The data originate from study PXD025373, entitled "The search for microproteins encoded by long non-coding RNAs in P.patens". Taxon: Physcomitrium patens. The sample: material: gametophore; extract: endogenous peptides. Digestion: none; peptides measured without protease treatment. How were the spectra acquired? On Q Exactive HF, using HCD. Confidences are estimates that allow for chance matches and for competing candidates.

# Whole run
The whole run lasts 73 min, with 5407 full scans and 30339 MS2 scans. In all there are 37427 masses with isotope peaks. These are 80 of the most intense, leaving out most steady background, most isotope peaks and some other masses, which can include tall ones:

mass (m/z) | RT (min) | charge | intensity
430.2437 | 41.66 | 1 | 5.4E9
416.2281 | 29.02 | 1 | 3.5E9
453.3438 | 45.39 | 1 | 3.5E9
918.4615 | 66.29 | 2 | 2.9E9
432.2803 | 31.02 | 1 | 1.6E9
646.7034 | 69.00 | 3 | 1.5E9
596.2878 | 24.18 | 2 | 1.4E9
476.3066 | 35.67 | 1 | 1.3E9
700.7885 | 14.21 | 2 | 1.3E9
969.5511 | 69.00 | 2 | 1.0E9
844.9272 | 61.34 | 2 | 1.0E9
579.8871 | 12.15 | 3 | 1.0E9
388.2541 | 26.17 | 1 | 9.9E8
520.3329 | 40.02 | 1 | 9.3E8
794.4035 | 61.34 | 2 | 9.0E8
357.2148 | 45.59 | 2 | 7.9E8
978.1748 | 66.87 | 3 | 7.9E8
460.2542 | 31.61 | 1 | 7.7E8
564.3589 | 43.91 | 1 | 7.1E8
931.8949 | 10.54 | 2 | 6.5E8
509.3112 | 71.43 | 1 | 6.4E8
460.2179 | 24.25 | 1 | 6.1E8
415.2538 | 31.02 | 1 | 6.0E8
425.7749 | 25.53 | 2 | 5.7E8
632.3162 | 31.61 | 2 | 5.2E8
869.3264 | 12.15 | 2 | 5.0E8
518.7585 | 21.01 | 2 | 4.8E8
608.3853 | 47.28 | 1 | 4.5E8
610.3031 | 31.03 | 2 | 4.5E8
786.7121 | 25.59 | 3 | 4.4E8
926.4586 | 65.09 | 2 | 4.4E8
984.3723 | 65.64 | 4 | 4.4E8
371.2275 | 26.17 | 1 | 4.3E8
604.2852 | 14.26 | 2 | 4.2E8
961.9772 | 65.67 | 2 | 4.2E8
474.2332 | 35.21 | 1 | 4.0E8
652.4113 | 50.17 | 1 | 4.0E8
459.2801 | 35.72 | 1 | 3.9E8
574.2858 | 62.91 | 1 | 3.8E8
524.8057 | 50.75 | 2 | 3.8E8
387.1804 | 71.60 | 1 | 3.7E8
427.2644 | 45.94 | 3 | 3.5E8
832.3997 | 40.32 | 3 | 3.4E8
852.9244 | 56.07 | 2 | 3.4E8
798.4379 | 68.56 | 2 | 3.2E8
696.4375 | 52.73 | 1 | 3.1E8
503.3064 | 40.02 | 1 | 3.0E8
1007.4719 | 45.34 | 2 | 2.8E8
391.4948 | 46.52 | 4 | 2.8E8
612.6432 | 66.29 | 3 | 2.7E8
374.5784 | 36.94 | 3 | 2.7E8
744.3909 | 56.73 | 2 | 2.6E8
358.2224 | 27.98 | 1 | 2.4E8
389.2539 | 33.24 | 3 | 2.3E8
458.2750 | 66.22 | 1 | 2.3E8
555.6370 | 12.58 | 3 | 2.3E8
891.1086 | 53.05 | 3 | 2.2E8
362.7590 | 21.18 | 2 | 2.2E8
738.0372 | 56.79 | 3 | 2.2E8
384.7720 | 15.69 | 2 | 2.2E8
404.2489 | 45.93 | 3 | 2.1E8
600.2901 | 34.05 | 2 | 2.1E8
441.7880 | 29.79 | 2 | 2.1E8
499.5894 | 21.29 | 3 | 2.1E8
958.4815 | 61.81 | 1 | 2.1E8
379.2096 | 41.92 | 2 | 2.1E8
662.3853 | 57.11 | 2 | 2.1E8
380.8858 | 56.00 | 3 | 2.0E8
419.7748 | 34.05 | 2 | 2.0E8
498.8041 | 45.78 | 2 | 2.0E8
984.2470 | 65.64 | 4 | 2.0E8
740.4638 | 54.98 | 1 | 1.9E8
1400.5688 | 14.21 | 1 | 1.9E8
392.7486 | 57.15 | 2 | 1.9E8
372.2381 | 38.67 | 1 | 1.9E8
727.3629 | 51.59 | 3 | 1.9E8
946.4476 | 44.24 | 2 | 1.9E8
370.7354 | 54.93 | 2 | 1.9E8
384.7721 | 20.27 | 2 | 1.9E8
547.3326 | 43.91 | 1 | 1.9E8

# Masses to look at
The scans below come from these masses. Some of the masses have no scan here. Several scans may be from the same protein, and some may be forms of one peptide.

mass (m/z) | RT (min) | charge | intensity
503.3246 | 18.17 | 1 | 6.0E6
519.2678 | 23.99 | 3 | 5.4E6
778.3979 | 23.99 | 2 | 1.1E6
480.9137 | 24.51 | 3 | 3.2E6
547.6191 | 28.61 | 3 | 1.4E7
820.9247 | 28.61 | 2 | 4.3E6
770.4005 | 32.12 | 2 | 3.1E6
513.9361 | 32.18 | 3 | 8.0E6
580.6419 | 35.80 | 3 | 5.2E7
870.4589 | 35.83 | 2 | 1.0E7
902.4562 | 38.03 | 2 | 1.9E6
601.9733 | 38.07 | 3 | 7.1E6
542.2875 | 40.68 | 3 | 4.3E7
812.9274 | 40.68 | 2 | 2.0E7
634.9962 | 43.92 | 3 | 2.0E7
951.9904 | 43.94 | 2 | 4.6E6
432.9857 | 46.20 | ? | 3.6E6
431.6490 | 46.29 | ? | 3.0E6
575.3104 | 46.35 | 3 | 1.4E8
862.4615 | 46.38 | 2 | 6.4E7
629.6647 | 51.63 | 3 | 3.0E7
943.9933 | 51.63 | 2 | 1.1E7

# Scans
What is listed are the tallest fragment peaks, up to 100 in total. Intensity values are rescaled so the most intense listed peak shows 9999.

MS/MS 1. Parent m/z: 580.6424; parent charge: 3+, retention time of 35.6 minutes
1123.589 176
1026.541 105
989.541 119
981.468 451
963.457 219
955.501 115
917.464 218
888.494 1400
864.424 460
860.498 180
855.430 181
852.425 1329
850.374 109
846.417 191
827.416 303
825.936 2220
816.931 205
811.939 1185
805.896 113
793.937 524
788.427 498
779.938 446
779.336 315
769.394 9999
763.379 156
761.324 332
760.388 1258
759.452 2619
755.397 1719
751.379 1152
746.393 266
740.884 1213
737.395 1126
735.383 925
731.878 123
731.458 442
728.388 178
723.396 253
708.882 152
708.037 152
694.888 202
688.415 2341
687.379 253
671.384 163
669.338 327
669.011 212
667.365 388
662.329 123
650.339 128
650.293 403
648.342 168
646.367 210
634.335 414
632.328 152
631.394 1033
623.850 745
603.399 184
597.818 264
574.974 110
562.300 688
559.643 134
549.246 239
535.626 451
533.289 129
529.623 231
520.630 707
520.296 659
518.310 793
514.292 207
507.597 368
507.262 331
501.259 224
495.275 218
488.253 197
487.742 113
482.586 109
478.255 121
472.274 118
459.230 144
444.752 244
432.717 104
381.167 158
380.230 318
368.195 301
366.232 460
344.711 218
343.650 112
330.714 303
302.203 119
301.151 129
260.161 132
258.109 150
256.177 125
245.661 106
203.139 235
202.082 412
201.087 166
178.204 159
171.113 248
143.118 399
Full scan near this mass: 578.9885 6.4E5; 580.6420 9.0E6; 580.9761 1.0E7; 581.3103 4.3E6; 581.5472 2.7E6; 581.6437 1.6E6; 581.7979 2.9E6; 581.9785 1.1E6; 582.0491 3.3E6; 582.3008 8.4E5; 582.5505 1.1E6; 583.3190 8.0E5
Leading candidate: VRVYLGAETTRSM(+15.99)GLA (prob. 99%)
Protein: Photosystem I iron-sulfur center (psaC, Q6YXQ2)
What each peak is: y2 = 203.139, y3 = 260.161, y7 = 751.379, y8 = 852.425, y9 = 981.468, b2 = 256.177, b4 = 518.310, b5 = 631.394, b6 = 688.415, b6++ = 344.711, b7 = 759.452, b7++ = 380.230, b8 = 888.494, b8++ = 444.752, b9 = 989.541, b9++ = 495.275, b11++ = 623.850, b12++ = 667.365, b13++ = 740.884, b14++ = 769.394, b15++ = 825.936, y7-CH4SO = 687.379, y8-CH4SO = 788.427, y9-CH4SO = 917.464, y9-H2O = 963.457, b6-NH3 = 671.384, b13-H2O++ = 731.878, b14-H2O++ = 760.388, b15-H2O++ = 816.931, a5 = 603.399, a7 = 731.458, a8 = 860.498, internal LG-CO = 143.118, internal LG = 171.113, internal AE = 201.087, internal GAE = 258.109
Probable co-eluting peptide: SNVQGKVDEATAPAKSAGGGFFGK (4+, m/z 581.55): b2 = 202.082, b3 = 301.151, y7 = 669.338, y10 = 955.501, y11 = 1026.541, y12 = 1123.589

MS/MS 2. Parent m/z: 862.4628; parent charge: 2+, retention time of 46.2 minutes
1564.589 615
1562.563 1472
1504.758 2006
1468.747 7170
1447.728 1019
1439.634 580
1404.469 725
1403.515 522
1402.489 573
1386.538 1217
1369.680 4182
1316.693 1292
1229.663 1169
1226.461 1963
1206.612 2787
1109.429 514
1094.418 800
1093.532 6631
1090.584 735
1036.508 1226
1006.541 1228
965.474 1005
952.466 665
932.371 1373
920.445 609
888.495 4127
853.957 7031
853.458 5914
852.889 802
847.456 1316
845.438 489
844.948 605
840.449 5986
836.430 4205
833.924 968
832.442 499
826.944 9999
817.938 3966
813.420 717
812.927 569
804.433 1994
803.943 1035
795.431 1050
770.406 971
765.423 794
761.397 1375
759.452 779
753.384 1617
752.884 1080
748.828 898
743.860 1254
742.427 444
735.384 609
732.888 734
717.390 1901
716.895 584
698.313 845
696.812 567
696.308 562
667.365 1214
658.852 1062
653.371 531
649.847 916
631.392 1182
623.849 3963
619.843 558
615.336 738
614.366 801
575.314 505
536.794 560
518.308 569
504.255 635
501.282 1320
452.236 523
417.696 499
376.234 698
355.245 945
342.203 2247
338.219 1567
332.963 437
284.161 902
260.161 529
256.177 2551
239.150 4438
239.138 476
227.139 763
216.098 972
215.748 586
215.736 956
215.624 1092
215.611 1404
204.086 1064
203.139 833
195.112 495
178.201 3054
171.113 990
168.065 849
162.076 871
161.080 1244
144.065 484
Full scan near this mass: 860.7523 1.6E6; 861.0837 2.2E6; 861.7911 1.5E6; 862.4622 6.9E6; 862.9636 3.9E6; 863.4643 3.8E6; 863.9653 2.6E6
Compared with scan 1, this peptide measures about 15.99 Da lighter. The peaks in common include scan 1's b4, b5, b7, b8, b11++, b12++, y2 and y3. Moved by the same mass, divided by the ion's charge: that scan's b13++ to 732.888, b14++ to 761.397, b15++ to 817.938, y7 to 735.384, y8 to 836.430.
Leading candidate: VRVYLGAETTRSMGLA (prob. 99%)
Protein: Photosystem I iron-sulfur center (psaC, Q6YXQ2)
What each peak is: y2 = 203.139, y3 = 260.161, y7 = 735.384, y8 = 836.430, y9 = 965.474, y10 = 1036.508, y11 = 1093.532, y12 = 1206.612, y13 = 1369.680, y14 = 1468.747, y15++ = 812.927, b2 = 256.177, b3 = 355.245, b4 = 518.308, b5 = 631.392, b7 = 759.452, b8 = 888.495, b10 = 1090.584, b11++ = 623.849, b12++ = 667.365, b13++ = 732.888, b14++ = 761.397, b15++ = 817.938, b2-NH3 = 239.150, b3-NH3 = 338.219, b4-NH3 = 501.282, b5-NH3 = 614.366, b7-NH3 = 742.427, b10-H2O++ = 536.794, b11-NH3 = 1229.663, b11-NH3++ = 615.336, b12-NH3 = 1316.693, b12-NH3++ = 658.852, b13-NH3 = 1447.728, b14-NH3 = 1504.758, b14-NH3++ = 752.884, p-H2O++ = 853.458, p-NH3++ = 853.957, internal LG = 171.113, b14-NH3++ isotope = 753.384

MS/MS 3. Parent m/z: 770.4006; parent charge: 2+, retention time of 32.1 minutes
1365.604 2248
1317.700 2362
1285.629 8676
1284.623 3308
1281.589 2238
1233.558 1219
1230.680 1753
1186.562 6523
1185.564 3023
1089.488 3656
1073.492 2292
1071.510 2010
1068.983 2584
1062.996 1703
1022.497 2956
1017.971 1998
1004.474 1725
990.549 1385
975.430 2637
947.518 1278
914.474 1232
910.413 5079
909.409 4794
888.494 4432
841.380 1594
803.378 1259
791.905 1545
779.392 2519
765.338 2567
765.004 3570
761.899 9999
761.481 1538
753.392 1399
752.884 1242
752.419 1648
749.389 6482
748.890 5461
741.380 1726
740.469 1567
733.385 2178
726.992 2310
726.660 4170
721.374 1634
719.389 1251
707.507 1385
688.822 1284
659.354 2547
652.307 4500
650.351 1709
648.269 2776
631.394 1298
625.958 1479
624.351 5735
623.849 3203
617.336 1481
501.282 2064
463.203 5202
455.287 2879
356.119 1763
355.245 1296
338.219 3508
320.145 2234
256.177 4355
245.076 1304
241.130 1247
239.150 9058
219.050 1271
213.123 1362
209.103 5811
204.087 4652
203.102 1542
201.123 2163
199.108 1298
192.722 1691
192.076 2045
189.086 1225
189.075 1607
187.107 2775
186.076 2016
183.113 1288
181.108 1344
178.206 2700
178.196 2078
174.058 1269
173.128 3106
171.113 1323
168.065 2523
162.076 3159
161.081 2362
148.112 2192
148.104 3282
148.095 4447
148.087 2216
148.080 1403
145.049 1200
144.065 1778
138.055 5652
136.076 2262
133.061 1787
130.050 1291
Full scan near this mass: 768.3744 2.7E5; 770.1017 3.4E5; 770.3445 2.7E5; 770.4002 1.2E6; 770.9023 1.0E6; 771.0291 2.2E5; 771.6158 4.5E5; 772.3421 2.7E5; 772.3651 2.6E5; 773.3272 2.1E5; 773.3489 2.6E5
Against scan 2, the neutral mass is about 184.12 Da lighter. Shared peaks include that scan's b2, b3, b5, b8 and b11++. Shifted by that mass: scan 2's y8 to 652.307 (y6 here), y11 to 909.409 (y9 here), y12 to 1022.497 (y10 here), y13 to 1185.564 (y11 here), y14 to 1284.623 (y12 here).
Leading candidate: VRVYLGAETTRSMG (prob. 90%)
Protein: Photosystem I iron-sulfur center (psaC, Q6YXQ2)
What each peak is: y6 = 652.307, y9 = 909.409, y10 = 1022.497, y11 = 1185.564, y12 = 1284.623, b2 = 256.177, b3 = 355.245, b5 = 631.394, b8 = 888.494, b11++ = 623.849, y10-H2O = 1004.474, b2-NH3 = 239.150, b3-NH3 = 338.219, b4-NH3 = 501.282, Y immonium = 136.076, y9 isotope = 910.413

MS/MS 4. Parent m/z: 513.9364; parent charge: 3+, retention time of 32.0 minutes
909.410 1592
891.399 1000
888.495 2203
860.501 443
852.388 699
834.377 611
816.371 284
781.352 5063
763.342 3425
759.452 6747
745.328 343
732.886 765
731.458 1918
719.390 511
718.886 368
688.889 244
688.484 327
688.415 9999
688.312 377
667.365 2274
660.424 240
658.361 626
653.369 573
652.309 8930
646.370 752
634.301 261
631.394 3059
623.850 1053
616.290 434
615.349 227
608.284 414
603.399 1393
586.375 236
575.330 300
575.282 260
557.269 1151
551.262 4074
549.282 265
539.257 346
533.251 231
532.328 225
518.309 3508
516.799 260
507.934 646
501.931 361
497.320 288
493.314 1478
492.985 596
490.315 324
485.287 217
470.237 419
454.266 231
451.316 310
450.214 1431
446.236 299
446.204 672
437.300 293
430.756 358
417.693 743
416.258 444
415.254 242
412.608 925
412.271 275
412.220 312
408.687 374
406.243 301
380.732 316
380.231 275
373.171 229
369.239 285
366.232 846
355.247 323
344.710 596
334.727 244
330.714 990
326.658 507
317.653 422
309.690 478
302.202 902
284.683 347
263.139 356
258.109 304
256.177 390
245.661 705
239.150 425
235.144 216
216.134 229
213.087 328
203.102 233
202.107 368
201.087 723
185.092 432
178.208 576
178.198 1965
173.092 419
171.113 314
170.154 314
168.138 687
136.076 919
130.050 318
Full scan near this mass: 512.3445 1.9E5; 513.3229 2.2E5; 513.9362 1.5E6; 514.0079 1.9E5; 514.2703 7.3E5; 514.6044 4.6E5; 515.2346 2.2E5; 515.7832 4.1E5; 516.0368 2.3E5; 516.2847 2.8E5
The same neutral mass as scan 3, at another charge and at about the same time. The peaks in common include scan 3's b2, b3, b5, b8, b11++, y6 and y9.
Leading candidate: VRVYLGAETTRSMG (prob. 99%)
Protein: Photosystem I iron-sulfur center (psaC, Q6YXQ2)
What each peak is: y4 = 450.214, y5 = 551.262, y6 = 652.309, y6++ = 326.658, y7 = 781.352, y8 = 852.388, y9 = 909.410, b2 = 256.177, b3 = 355.247, b4 = 518.309, b5 = 631.394, b6 = 688.415, b6++ = 344.710, b7 = 759.452, b7++ = 380.231, b8 = 888.495, b11++ = 623.850, b12++ = 667.365, b13++ = 732.886, y5-H2O = 533.251, y6-H2O = 634.301, y6-H2O++ = 317.653, y7-H2O = 763.342, y8-H2O = 834.377, y8-H2O++ = 417.693, y9-H2O = 891.399, y9-H2O++ = 446.204, b2-NH3 = 239.150, b12-H2O++ = 658.361, a4 = 490.315, a5 = 603.399, a6 = 660.424, a7 = 731.458, a8 = 860.501, p-H2O+++ = 507.934, internal LG = 171.113, internal AE-CO = 173.092, internal TT-H2O = 185.092, internal AE = 201.087, internal TT = 203.102, internal VY-CO = 235.144, internal GAE = 258.109, internal VY = 263.139, internal TTRS = 446.236, internal RVYL = 532.328, Y immonium = 136.076

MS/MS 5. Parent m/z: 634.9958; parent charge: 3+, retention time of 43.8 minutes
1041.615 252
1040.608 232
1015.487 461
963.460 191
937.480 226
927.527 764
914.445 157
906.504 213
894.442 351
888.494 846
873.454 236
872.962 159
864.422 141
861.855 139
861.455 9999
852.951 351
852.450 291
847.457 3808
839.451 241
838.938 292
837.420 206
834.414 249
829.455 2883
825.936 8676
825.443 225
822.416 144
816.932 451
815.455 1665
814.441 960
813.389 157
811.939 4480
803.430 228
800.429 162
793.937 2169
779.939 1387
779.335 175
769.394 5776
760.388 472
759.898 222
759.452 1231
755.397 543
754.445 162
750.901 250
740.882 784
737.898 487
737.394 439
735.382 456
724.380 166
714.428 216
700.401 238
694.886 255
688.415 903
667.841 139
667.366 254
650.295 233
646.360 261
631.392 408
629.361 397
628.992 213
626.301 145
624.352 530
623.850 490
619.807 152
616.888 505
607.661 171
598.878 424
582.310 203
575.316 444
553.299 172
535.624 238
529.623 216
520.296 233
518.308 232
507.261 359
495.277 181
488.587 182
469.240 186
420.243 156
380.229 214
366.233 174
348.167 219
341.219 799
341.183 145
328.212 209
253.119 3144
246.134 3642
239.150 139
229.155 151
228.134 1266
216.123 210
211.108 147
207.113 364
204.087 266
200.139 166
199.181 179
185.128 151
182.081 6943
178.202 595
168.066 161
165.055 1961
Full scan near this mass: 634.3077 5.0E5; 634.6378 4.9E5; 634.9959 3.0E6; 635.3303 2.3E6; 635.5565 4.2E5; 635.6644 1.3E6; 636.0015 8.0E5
Against scan 1, this peptide measures about 163.06 Da heavier. Shared peaks include that scan's b7++, b8, b9++, b11++, b12++, b13++, b14++ and b15++. Shifted by that mass: scan 1's y7 to 914.445 (y8 here), y8 to 1015.487 (y9 here).
Leading candidate: VRVYLGAETTRSM(+15.99)GLAY (prob. 99%)
Protein: Photosystem I iron-sulfur center (psaC, Q6YXQ2)
What each peak is: y1 = 182.081, y2 = 253.119, y7 = 813.389, y8 = 914.445, y9 = 1015.487, b4 = 518.308, b5 = 631.392, b6 = 688.415, b7 = 759.452, b7++ = 380.229, b8 = 888.494, b9++ = 495.277, b11++ = 623.850, b12++ = 667.366, b13++ = 740.882, b14++ = 769.394, b15++ = 825.936, b16++ = 861.455, b2-NH3 = 239.150, b14-H2O++ = 760.388, b15-H2O++ = 816.932, b16-H2O++ = 852.450, p-H2O+++ = 628.992, internal LA = 185.128, b11++ isotope = 624.352, b16-H2O++ isotope = 852.951

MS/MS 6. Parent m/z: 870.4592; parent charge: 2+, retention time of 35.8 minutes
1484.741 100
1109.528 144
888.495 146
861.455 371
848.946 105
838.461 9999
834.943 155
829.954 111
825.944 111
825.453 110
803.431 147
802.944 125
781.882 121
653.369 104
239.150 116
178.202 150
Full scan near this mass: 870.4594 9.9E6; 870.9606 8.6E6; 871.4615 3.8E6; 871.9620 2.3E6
Against scan 2, this peptide measures about 15.99 Da heavier. Shared peaks include that scan's b8. Shifted by that mass, divided by the ion's charge: scan 2's b15++ to 825.944, y11 to 1109.528, y14 to 1484.741.
Leading candidate: VRVYLGAETTRSM(+15.99)GLA (prob. 90%)
Protein: Photosystem I iron-sulfur center (psaC, Q6YXQ2)
What each peak is: y11 = 1109.528, y14 = 1484.741, b8 = 888.495, b15++ = 825.944, b2-NH3 = 239.150, p-CH4SO++ = 838.461, p-H2O++ = 861.455

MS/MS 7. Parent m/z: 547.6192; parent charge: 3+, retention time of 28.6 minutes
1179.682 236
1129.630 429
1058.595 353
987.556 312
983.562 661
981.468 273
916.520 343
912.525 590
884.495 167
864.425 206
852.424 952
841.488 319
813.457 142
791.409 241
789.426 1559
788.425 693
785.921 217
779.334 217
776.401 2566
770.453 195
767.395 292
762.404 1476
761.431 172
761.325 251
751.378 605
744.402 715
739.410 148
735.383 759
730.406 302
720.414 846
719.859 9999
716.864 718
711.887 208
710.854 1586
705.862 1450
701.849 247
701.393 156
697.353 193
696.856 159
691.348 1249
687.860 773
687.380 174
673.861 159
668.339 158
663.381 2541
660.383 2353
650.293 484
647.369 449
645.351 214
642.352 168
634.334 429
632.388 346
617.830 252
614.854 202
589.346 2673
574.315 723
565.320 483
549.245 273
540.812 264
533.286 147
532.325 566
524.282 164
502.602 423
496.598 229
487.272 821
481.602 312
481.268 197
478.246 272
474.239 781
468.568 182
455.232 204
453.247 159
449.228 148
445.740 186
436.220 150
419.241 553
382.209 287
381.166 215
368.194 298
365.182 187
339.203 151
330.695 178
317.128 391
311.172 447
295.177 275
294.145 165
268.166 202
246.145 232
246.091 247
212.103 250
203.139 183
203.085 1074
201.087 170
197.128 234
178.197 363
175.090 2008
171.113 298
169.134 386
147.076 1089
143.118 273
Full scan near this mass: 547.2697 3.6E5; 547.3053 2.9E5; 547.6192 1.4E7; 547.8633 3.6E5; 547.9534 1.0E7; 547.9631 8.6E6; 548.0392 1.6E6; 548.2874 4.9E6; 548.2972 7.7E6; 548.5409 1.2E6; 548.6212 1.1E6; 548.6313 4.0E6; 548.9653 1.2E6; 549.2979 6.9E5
Compared with scan 1, this peptide measures about 99.07 Da lighter. Recurring here: scan 1's y2, y7, y8 and y9. Moved by the same mass, divided by the ion's charge: scan 1's b4 to 419.241 (b3 here), b5 to 532.325 (b4 here), b6 to 589.346 (b5 here), b6++ to 295.177 (b5++ here), b7 to 660.383 (b6 here).
Leading candidate: RVYLGAETTRSM(+15.99)GLA (prob. 99%)
Protein: Photosystem I iron-sulfur center (psaC, Q6YXQ2)
What each peak is: y2 = 203.139, y7 = 751.378, y8 = 852.424, y9 = 981.468, b3 = 419.241, b4 = 532.325, b5 = 589.346, b5++ = 295.177, b6 = 660.383, b6++ = 330.695, b7 = 789.426, b8++ = 445.740, b10++ = 574.315, b11++ = 617.830, b12++ = 691.348, b13++ = 719.859, b14++ = 776.401, y7-CH4SO = 687.380, b13-H2O++ = 710.854, b14-H2O++ = 767.395, a6 = 632.388, a7 = 761.431, internal LG-CO = 143.118, internal LG = 171.113, internal AE = 201.087
Probable co-eluting peptide: AMNPVAAAKSKAGQAVQ (3+, m/z 547.96): y1 = 147.076, b2 = 203.085, y2 = 246.145, b3 = 317.128, y7 = 701.393, y8 = 788.425, y9 = 916.520, y10 = 987.556, y11 = 1058.595, y12 = 1129.630

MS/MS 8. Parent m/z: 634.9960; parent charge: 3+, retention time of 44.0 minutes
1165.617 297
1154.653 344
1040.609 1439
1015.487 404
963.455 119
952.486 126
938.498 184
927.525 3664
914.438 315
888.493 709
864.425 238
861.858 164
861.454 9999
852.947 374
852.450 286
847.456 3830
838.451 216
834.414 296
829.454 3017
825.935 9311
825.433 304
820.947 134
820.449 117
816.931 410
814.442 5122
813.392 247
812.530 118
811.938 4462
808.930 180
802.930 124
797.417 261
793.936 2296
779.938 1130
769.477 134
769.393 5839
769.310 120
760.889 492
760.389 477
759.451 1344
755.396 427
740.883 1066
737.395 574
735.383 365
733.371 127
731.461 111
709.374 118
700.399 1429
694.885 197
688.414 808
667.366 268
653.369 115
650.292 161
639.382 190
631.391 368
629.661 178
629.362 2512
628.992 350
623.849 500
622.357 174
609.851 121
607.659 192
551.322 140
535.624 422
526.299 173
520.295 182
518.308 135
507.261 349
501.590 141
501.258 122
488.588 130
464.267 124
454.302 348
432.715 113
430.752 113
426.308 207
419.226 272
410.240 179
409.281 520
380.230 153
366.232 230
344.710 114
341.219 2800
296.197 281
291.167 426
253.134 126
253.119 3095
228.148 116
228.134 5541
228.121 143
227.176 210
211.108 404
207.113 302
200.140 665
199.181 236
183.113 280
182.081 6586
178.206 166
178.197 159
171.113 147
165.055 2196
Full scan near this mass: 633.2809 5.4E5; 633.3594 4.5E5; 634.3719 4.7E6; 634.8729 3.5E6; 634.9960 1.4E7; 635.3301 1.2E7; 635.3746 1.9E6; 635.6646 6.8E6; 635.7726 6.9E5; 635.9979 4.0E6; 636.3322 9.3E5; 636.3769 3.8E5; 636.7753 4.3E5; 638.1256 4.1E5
Same precursor as scan 5 and at about the same time. Shared peaks include that scan's b14++, b15++, b16++, y1, y2, y7, y8 and y9.
Leading candidate: VRVYLGAETTRSM(+15.99)GLAY (prob. 99%)
Protein: Photosystem I iron-sulfur center (psaC, Q6YXQ2)
What each peak is: y1 = 182.081, y2 = 253.119, y7 = 813.392, y8 = 914.438, y9 = 1015.487, b4 = 518.308, b5 = 631.391, b6 = 688.414, b6++ = 344.710, b7 = 759.451, b7++ = 380.230, b8 = 888.493, b11++ = 623.849, b12++ = 667.366, b13++ = 740.883, b14++ = 769.393, b15++ = 825.935, b16++ = 861.454, b14-H2O++ = 760.389, b15-H2O++ = 816.931, b16-H2O++ = 852.450, b16-NH3++ = 852.947, a7 = 731.461, p-H2O+++ = 628.992, internal LG = 171.113, b14-H2O++ isotope = 760.889

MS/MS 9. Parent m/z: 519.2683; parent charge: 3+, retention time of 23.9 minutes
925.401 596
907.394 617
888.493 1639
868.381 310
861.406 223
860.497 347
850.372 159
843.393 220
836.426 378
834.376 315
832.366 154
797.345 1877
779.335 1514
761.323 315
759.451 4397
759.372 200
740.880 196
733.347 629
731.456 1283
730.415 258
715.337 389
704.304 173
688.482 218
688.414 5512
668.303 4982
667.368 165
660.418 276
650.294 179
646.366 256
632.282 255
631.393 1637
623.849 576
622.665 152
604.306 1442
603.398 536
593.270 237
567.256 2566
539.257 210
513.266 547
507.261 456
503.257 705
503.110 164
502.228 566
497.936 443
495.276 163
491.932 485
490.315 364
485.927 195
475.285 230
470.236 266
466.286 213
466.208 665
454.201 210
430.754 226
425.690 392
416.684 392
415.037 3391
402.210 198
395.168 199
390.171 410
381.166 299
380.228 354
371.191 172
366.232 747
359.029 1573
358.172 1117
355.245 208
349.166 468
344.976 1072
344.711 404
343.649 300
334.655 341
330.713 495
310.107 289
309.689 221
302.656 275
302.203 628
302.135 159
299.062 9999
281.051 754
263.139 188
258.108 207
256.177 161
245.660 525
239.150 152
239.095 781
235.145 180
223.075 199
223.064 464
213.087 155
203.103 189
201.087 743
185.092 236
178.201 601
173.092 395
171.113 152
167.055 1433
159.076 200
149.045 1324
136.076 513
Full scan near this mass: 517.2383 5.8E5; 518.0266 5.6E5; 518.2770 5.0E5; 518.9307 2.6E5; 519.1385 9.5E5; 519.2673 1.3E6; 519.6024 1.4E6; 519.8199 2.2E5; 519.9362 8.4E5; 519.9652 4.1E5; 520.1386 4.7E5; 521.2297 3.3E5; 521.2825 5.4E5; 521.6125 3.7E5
Against scan 4, the neutral mass is about 16.00 Da heavier. Shared peaks include that scan's b5, b6, b6++, b7, b7++, b8, b11++ and b12++. Shifted by that mass, divided by the ion's charge: scan 4's b13++ to 740.880, y4 to 466.208, y5 to 567.256, y6 to 668.303, y6++ to 334.655.
Leading candidate: VRVYLGAETTRSM(+15.99)G (prob. 99%)
Protein: Photosystem I iron-sulfur center (psaC, Q6YXQ2)
What each peak is: y2 = 223.075, y3 = 310.107, y4 = 466.208, y5 = 567.256, y6 = 668.303, y6++ = 334.655, y7 = 797.345, y8 = 868.381, y9 = 925.401, b2 = 256.177, b3 = 355.245, b5 = 631.393, b6 = 688.414, b6++ = 344.711, b7 = 759.451, b7++ = 380.228, b8 = 888.493, b9++ = 495.276, b11++ = 623.849, b12++ = 667.368, b13++ = 740.880, y2-CH4SO = 159.076, y4-CH4SO = 402.210, y5-CH4SO = 503.257, y6-CH4SO = 604.306, y6-H2O = 650.294, y6-CH4SO++ = 302.656, y7-CH4SO = 733.347, y7-H2O = 779.335, y7-H2O++ = 390.171, y8-H2O = 850.372, y8-H2O++ = 425.690, y9-CH4SO = 861.406, y9-H2O = 907.394, y9-H2O++ = 454.201, b2-NH3 = 239.150, a5 = 603.398, a6 = 660.418, a7 = 731.456, a8 = 860.497, p-CH4SO+++ = 497.936, p-H2O+++ = 513.266, internal LG = 171.113, internal AE-CO = 173.092, internal TT-H2O = 185.092, internal AE = 201.087, internal TT = 203.103, internal VY-CO = 235.145, internal GAE = 258.108, internal VY = 263.139, internal AET = 302.135, internal LGAE = 371.191, Y immonium = 136.076

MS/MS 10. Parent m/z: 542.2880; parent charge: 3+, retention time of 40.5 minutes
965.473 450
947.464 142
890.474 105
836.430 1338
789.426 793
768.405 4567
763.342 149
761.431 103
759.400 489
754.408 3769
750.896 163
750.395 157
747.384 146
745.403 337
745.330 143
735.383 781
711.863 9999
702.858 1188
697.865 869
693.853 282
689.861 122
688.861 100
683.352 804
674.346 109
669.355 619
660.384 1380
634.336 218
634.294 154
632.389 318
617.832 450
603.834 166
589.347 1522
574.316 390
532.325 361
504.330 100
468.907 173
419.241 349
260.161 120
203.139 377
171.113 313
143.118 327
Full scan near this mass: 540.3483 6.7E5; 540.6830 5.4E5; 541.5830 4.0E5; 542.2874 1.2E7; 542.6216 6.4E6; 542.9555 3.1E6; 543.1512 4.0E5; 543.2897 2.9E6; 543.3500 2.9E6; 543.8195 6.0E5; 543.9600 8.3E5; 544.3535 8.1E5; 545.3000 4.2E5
Relative to scan 7, the neutral mass is about 15.99 Da lighter. Recurring here: scan 7's b3, b4, b5, b6, b7, b10++, b11++ and y2. Moved by the same mass, divided by the ion's charge: scan 7's b12++ to 683.352, b13++ to 711.863, b14++ to 768.405, y7 to 735.383, y8 to 836.430.
Leading candidate: RVYLGAETTRSMGLA (prob. 99%)
Protein: Photosystem I iron-sulfur center (psaC, Q6YXQ2)
What each peak is: y2 = 203.139, y3 = 260.161, y6 = 634.336, y7 = 735.383, y8 = 836.430, y9 = 965.473, b3 = 419.241, b4 = 532.325, b5 = 589.347, b6 = 660.384, b7 = 789.426, b8 = 890.474, b10++ = 574.316, b11++ = 617.832, b12++ = 683.352, b13++ = 711.863, b14++ = 768.405, y9-H2O = 947.464, b12-H2O++ = 674.346, b13-H2O++ = 702.858, b14-H2O++ = 759.400, a4 = 504.330, a6 = 632.389, a7 = 761.431, internal LG-CO = 143.118, internal LG = 171.113

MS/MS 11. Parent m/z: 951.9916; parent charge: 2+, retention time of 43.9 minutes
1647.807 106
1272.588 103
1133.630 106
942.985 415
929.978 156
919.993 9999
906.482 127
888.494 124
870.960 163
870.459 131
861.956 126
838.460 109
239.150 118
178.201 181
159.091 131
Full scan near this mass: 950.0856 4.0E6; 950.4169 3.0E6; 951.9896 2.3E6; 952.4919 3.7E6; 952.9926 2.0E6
Against scan 6, this peptide measures about 163.06 Da heavier. The peaks in common include scan 6's b8. Shifted by that mass: scan 6's y11 to 1272.588 (y12 here), y14 to 1647.807 (y15 here).
Leading candidate: VRVYLGAETTRSM(+15.99)GLAY (prob. 60%)
Protein: Photosystem I iron-sulfur center (psaC, Q6YXQ2), if the peptide is right
What each peak is: y12 = 1272.588, y15 = 1647.807, b8 = 888.494, b2-NH3 = 239.150, p-CH4SO++ = 919.993, p-H2O++ = 942.985

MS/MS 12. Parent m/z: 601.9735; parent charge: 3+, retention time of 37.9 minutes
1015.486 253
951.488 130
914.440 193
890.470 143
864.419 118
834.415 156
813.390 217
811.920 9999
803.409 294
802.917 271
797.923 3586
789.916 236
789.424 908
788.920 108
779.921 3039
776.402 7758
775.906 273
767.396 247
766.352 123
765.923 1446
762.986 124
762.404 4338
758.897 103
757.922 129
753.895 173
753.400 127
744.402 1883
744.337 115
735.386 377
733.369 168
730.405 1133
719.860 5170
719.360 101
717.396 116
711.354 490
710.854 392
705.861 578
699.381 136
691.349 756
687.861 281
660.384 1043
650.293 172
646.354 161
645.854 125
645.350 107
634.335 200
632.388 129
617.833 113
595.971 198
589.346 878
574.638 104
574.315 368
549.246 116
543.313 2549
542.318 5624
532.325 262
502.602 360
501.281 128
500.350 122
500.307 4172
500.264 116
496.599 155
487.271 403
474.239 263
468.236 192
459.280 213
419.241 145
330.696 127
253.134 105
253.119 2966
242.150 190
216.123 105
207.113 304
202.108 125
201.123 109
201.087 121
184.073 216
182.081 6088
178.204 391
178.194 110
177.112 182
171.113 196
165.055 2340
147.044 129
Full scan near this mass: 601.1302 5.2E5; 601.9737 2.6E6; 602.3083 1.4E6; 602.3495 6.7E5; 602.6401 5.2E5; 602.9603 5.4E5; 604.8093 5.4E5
Compared with scan 5, the neutral mass is about 99.07 Da lighter. Shared peaks include scan 5's y1, y2, y7, y8 and y9. Moved by the same mass, divided by the ion's charge: that scan's b4 to 419.241 (b3 here), b5 to 532.325 (b4 here), b6 to 589.346 (b5 here), b7 to 660.384 (b6 here), b7++ to 330.696 (b6++ here).
Leading candidate: RVYLGAETTRSM(+15.99)GLAY (prob. 99%)
Protein: Photosystem I iron-sulfur center (psaC, Q6YXQ2)
What each peak is: y1 = 182.081, y2 = 253.119, y7 = 813.390, y8 = 914.440, y9 = 1015.486, b3 = 419.241, b4 = 532.325, b5 = 589.346, b6 = 660.384, b6++ = 330.696, b7 = 789.424, b8 = 890.470, b10++ = 574.315, b11++ = 617.833, b12++ = 691.349, b13++ = 719.860, b14++ = 776.402, b15++ = 811.920, y9-CH4SO = 951.488, y14-NH3++ = 766.352, b13-H2O++ = 710.854, b14-H2O++ = 767.396, b15-H2O++ = 802.917, b15-NH3++ = 803.409, a6 = 632.388, p-H2O+++ = 595.971, internal LG = 171.113, internal AE = 201.087, internal LGA = 242.150, b13-H2O++ isotope = 711.354

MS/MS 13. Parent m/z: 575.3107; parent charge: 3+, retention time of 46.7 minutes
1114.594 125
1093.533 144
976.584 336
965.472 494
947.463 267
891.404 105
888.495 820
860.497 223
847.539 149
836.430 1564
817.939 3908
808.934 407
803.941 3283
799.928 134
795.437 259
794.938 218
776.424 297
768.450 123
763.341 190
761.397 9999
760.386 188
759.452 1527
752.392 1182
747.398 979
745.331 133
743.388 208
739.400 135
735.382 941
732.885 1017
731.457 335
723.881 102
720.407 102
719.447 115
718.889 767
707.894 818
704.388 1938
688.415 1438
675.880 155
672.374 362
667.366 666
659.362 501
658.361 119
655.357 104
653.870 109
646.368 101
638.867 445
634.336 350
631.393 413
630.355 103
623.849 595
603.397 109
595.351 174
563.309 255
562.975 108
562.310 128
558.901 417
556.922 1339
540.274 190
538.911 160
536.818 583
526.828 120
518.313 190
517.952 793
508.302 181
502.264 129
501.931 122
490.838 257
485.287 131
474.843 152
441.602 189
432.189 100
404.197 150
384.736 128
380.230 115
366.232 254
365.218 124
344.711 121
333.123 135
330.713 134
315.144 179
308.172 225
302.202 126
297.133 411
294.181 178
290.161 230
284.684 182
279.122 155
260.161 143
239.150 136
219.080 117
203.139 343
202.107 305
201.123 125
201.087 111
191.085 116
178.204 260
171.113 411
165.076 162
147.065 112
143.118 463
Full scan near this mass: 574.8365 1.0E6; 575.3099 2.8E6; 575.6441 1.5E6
The same neutral mass as scan 2, at another charge and at about the same time. The peaks in common include that scan's b14++, b15++, y2, y3, y7, y8, y9 and y11.
Leading candidate: VRVYLGAETTRSMGLA (prob. 99%)
Protein: Photosystem I iron-sulfur center (psaC, Q6YXQ2)
What each peak is: y2 = 203.139, y3 = 260.161, y6 = 634.336, y7 = 735.382, y8 = 836.430, y9 = 965.472, y11 = 1093.533, b4 = 518.313, b5 = 631.393, b6 = 688.415, b6++ = 344.711, b7 = 759.452, b7++ = 380.230, b8 = 888.495, b11++ = 623.849, b12++ = 667.366, b13++ = 732.885, b14++ = 761.397, b15++ = 817.939, y9-H2O = 947.463, b2-NH3 = 239.150, b12-H2O++ = 658.361, b13-H2O++ = 723.881, b14-H2O++ = 752.392, b15-H2O++ = 808.934, a5 = 603.397, a7 = 731.457, a8 = 860.497, internal LG-CO = 143.118, internal LG = 171.113, internal SM-CO = 191.085, internal AE = 201.087, internal SM = 219.080

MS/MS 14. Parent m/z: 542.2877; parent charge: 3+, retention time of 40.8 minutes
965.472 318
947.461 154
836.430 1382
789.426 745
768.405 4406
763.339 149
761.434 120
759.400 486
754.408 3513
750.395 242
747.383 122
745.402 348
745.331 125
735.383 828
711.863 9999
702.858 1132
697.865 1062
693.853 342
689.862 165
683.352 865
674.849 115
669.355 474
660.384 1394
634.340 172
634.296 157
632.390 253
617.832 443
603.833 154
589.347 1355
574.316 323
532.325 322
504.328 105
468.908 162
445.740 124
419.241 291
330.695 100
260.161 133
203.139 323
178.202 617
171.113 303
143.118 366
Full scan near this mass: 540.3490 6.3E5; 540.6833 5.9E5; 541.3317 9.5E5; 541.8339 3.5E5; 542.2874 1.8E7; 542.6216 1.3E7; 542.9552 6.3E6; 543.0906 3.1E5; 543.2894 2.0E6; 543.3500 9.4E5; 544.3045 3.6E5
The same precursor as scan 10 and at about the same time. Recurring here: scan 10's b13++, b14++, y2, y3, y6, y7, y8 and y9.
Leading candidate: RVYLGAETTRSMGLA (prob. 99%)
Protein: Photosystem I iron-sulfur center (psaC, Q6YXQ2)
What each peak is: y2 = 203.139, y3 = 260.161, y6 = 634.340, y7 = 735.383, y8 = 836.430, y9 = 965.472, b3 = 419.241, b4 = 532.325, b5 = 589.347, b6 = 660.384, b6++ = 330.695, b7 = 789.426, b8++ = 445.740, b10++ = 574.316, b11++ = 617.832, b12++ = 683.352, b13++ = 711.863, b14++ = 768.405, y9-H2O = 947.461, b13-H2O++ = 702.858, b14-H2O++ = 759.400, a4 = 504.328, a6 = 632.390, a7 = 761.434, internal LG-CO = 143.118, internal LG = 171.113

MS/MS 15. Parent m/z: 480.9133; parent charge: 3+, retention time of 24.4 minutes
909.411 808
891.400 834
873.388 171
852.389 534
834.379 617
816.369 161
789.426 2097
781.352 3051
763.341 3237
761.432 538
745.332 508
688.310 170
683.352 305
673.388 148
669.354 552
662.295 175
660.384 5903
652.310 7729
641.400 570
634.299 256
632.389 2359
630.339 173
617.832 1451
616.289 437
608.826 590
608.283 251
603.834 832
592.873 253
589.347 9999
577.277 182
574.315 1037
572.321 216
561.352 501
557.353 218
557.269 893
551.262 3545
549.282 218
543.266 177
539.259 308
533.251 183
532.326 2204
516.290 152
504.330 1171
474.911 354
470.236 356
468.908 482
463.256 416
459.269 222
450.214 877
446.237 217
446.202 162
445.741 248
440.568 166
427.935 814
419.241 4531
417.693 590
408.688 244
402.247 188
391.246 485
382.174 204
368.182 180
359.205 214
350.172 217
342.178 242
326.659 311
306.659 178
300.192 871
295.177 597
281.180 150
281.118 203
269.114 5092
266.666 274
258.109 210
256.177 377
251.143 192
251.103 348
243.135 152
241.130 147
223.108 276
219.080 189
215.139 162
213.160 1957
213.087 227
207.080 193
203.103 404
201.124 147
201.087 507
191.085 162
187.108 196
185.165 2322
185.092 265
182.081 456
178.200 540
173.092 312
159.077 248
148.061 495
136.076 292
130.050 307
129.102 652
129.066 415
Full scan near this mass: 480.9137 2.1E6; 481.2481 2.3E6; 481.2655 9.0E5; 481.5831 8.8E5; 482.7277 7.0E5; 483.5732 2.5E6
Relative to scan 3, the neutral mass is about 99.07 Da lighter. Shared peaks include that scan's y6 and y9. Shifted by that mass, divided by the ion's charge: that scan's b3 to 256.177 (b2 here), b5 to 532.326 (b4 here), b8 to 789.426 (b7 here), b11++ to 574.315 (b10++ here).
Leading candidate: RVYLGAETTRSMG (prob. 99%)
Protein: Photosystem I iron-sulfur center (psaC, Q6YXQ2)
What each peak is: y2 = 207.080, y4 = 450.214, y5 = 551.262, y6 = 652.310, y6++ = 326.659, y7 = 781.352, y8 = 852.389, y9 = 909.411, b2 = 256.177, b3 = 419.241, b4 = 532.326, b4++ = 266.666, b5 = 589.347, b5++ = 295.177, b6 = 660.384, b7 = 789.426, b8++ = 445.741, b10++ = 574.315, b11++ = 617.832, b12++ = 683.352, y5-H2O = 533.251, y6-H2O = 634.299, y7-H2O = 763.341, y7-H2O++ = 382.174, y8-H2O = 834.379, y8-H2O++ = 417.693, y9-H2O = 891.400, y9-H2O++ = 446.202, b5-NH3 = 572.321, b11-H2O++ = 608.826, a3 = 391.246, a4 = 504.330, a5 = 561.352, a6 = 632.389, a7 = 761.432, p-H2O+++ = 474.911, internal GA = 129.066, internal AE-CO = 173.092, internal TT-H2O = 185.092, internal SM-CO = 191.085, internal AE = 201.087, internal TT = 203.103, internal SM = 219.080, internal GAE = 258.109, internal TTR = 359.205, internal TTRS = 446.237, Y immonium = 136.076

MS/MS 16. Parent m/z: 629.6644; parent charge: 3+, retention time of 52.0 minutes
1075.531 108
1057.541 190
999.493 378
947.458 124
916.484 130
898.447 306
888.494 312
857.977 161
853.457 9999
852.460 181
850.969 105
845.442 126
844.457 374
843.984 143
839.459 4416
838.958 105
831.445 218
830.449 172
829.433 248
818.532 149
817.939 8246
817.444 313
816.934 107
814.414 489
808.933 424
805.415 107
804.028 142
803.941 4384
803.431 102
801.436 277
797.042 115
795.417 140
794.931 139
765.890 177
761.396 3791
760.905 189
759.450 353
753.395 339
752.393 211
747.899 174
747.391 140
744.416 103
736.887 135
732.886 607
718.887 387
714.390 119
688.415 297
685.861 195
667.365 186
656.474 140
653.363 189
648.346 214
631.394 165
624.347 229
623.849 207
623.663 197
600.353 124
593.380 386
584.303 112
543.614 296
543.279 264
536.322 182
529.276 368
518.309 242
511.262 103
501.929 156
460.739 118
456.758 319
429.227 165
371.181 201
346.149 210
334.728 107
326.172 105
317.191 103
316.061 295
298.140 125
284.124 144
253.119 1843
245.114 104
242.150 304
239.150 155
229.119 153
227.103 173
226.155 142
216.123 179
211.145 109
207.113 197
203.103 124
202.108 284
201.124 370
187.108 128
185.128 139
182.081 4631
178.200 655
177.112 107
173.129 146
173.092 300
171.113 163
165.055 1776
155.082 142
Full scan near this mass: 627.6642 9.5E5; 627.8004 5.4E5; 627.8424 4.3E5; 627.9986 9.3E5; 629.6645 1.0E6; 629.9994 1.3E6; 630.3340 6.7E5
Compared with scan 5, this peptide measures about 15.99 Da lighter. The peaks in common include that scan's b5, b6, b7, b8, b11++, b12++, y1 and y2. Shifted by that mass, divided by the ion's charge: that scan's b13++ to 732.886, b14++ to 761.396, b15++ to 817.939, b16++ to 853.457, y8 to 898.447.
Leading candidate: VRVYLGAETTRSMGLAY (prob. 99%)
Protein: Photosystem I iron-sulfur center (psaC, Q6YXQ2)
What each peak is: y1 = 182.081, y2 = 253.119, y8 = 898.447, y9 = 999.493, b4 = 518.309, b5 = 631.394, b6 = 688.415, b7 = 759.450, b8 = 888.494, b11++ = 623.849, b12++ = 667.365, b13++ = 732.886, b14++ = 761.396, b15++ = 817.939, b16++ = 853.457, b2-NH3 = 239.150, b14-H2O++ = 752.393, b15-H2O++ = 808.933, b16-H2O++ = 844.457, p-H2O+++ = 623.663, internal LG = 171.113, internal LA = 185.128, internal TT = 203.103, internal LGA = 242.150, b11++ isotope = 624.347

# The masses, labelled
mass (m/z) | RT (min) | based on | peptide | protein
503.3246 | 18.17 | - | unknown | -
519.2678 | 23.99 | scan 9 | VRVYLGAETTRSM(+15.99)G | psaC
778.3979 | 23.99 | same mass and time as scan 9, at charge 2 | VRVYLGAETTRSM(+15.99)G | psaC
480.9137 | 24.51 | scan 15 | RVYLGAETTRSMG | psaC
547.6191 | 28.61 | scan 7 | RVYLGAETTRSM(+15.99)GLA | psaC
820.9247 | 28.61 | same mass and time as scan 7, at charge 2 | RVYLGAETTRSM(+15.99)GLA | psaC
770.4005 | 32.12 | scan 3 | VRVYLGAETTRSMG | psaC
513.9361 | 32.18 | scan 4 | VRVYLGAETTRSMG | psaC
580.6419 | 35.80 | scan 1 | VRVYLGAETTRSM(+15.99)GLA | psaC
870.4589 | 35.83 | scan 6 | VRVYLGAETTRSM(+15.99)GLA | psaC
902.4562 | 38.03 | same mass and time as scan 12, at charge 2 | RVYLGAETTRSM(+15.99)GLAY | psaC
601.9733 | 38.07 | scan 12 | RVYLGAETTRSM(+15.99)GLAY | psaC
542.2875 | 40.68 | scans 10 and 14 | RVYLGAETTRSMGLA | psaC
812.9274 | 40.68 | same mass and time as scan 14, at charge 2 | RVYLGAETTRSMGLA | psaC
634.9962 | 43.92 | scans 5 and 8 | VRVYLGAETTRSM(+15.99)GLAY | psaC
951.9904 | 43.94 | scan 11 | VRVYLGAETTRSM(+15.99)GLAY (uncertain) | psaC, if the peptide is right
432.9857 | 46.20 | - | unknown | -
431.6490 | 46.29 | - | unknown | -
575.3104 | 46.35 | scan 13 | VRVYLGAETTRSMGLA | psaC
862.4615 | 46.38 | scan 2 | VRVYLGAETTRSMGLA | psaC
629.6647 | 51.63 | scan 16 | VRVYLGAETTRSMGLAY | psaC
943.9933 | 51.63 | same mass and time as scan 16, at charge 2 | VRVYLGAETTRSMGLAY | psaC

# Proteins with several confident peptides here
- Scans 1, 2, 3, 4, 5, 6, 7, 8, 9, 10, 12, 13, 14, 15 and 16: 6 peptides of Photosystem I iron-sulfur center (psaC, Q6YXQ2). These scans cover residues 65-81 of its 81 residues. Scan 11 may belong here too.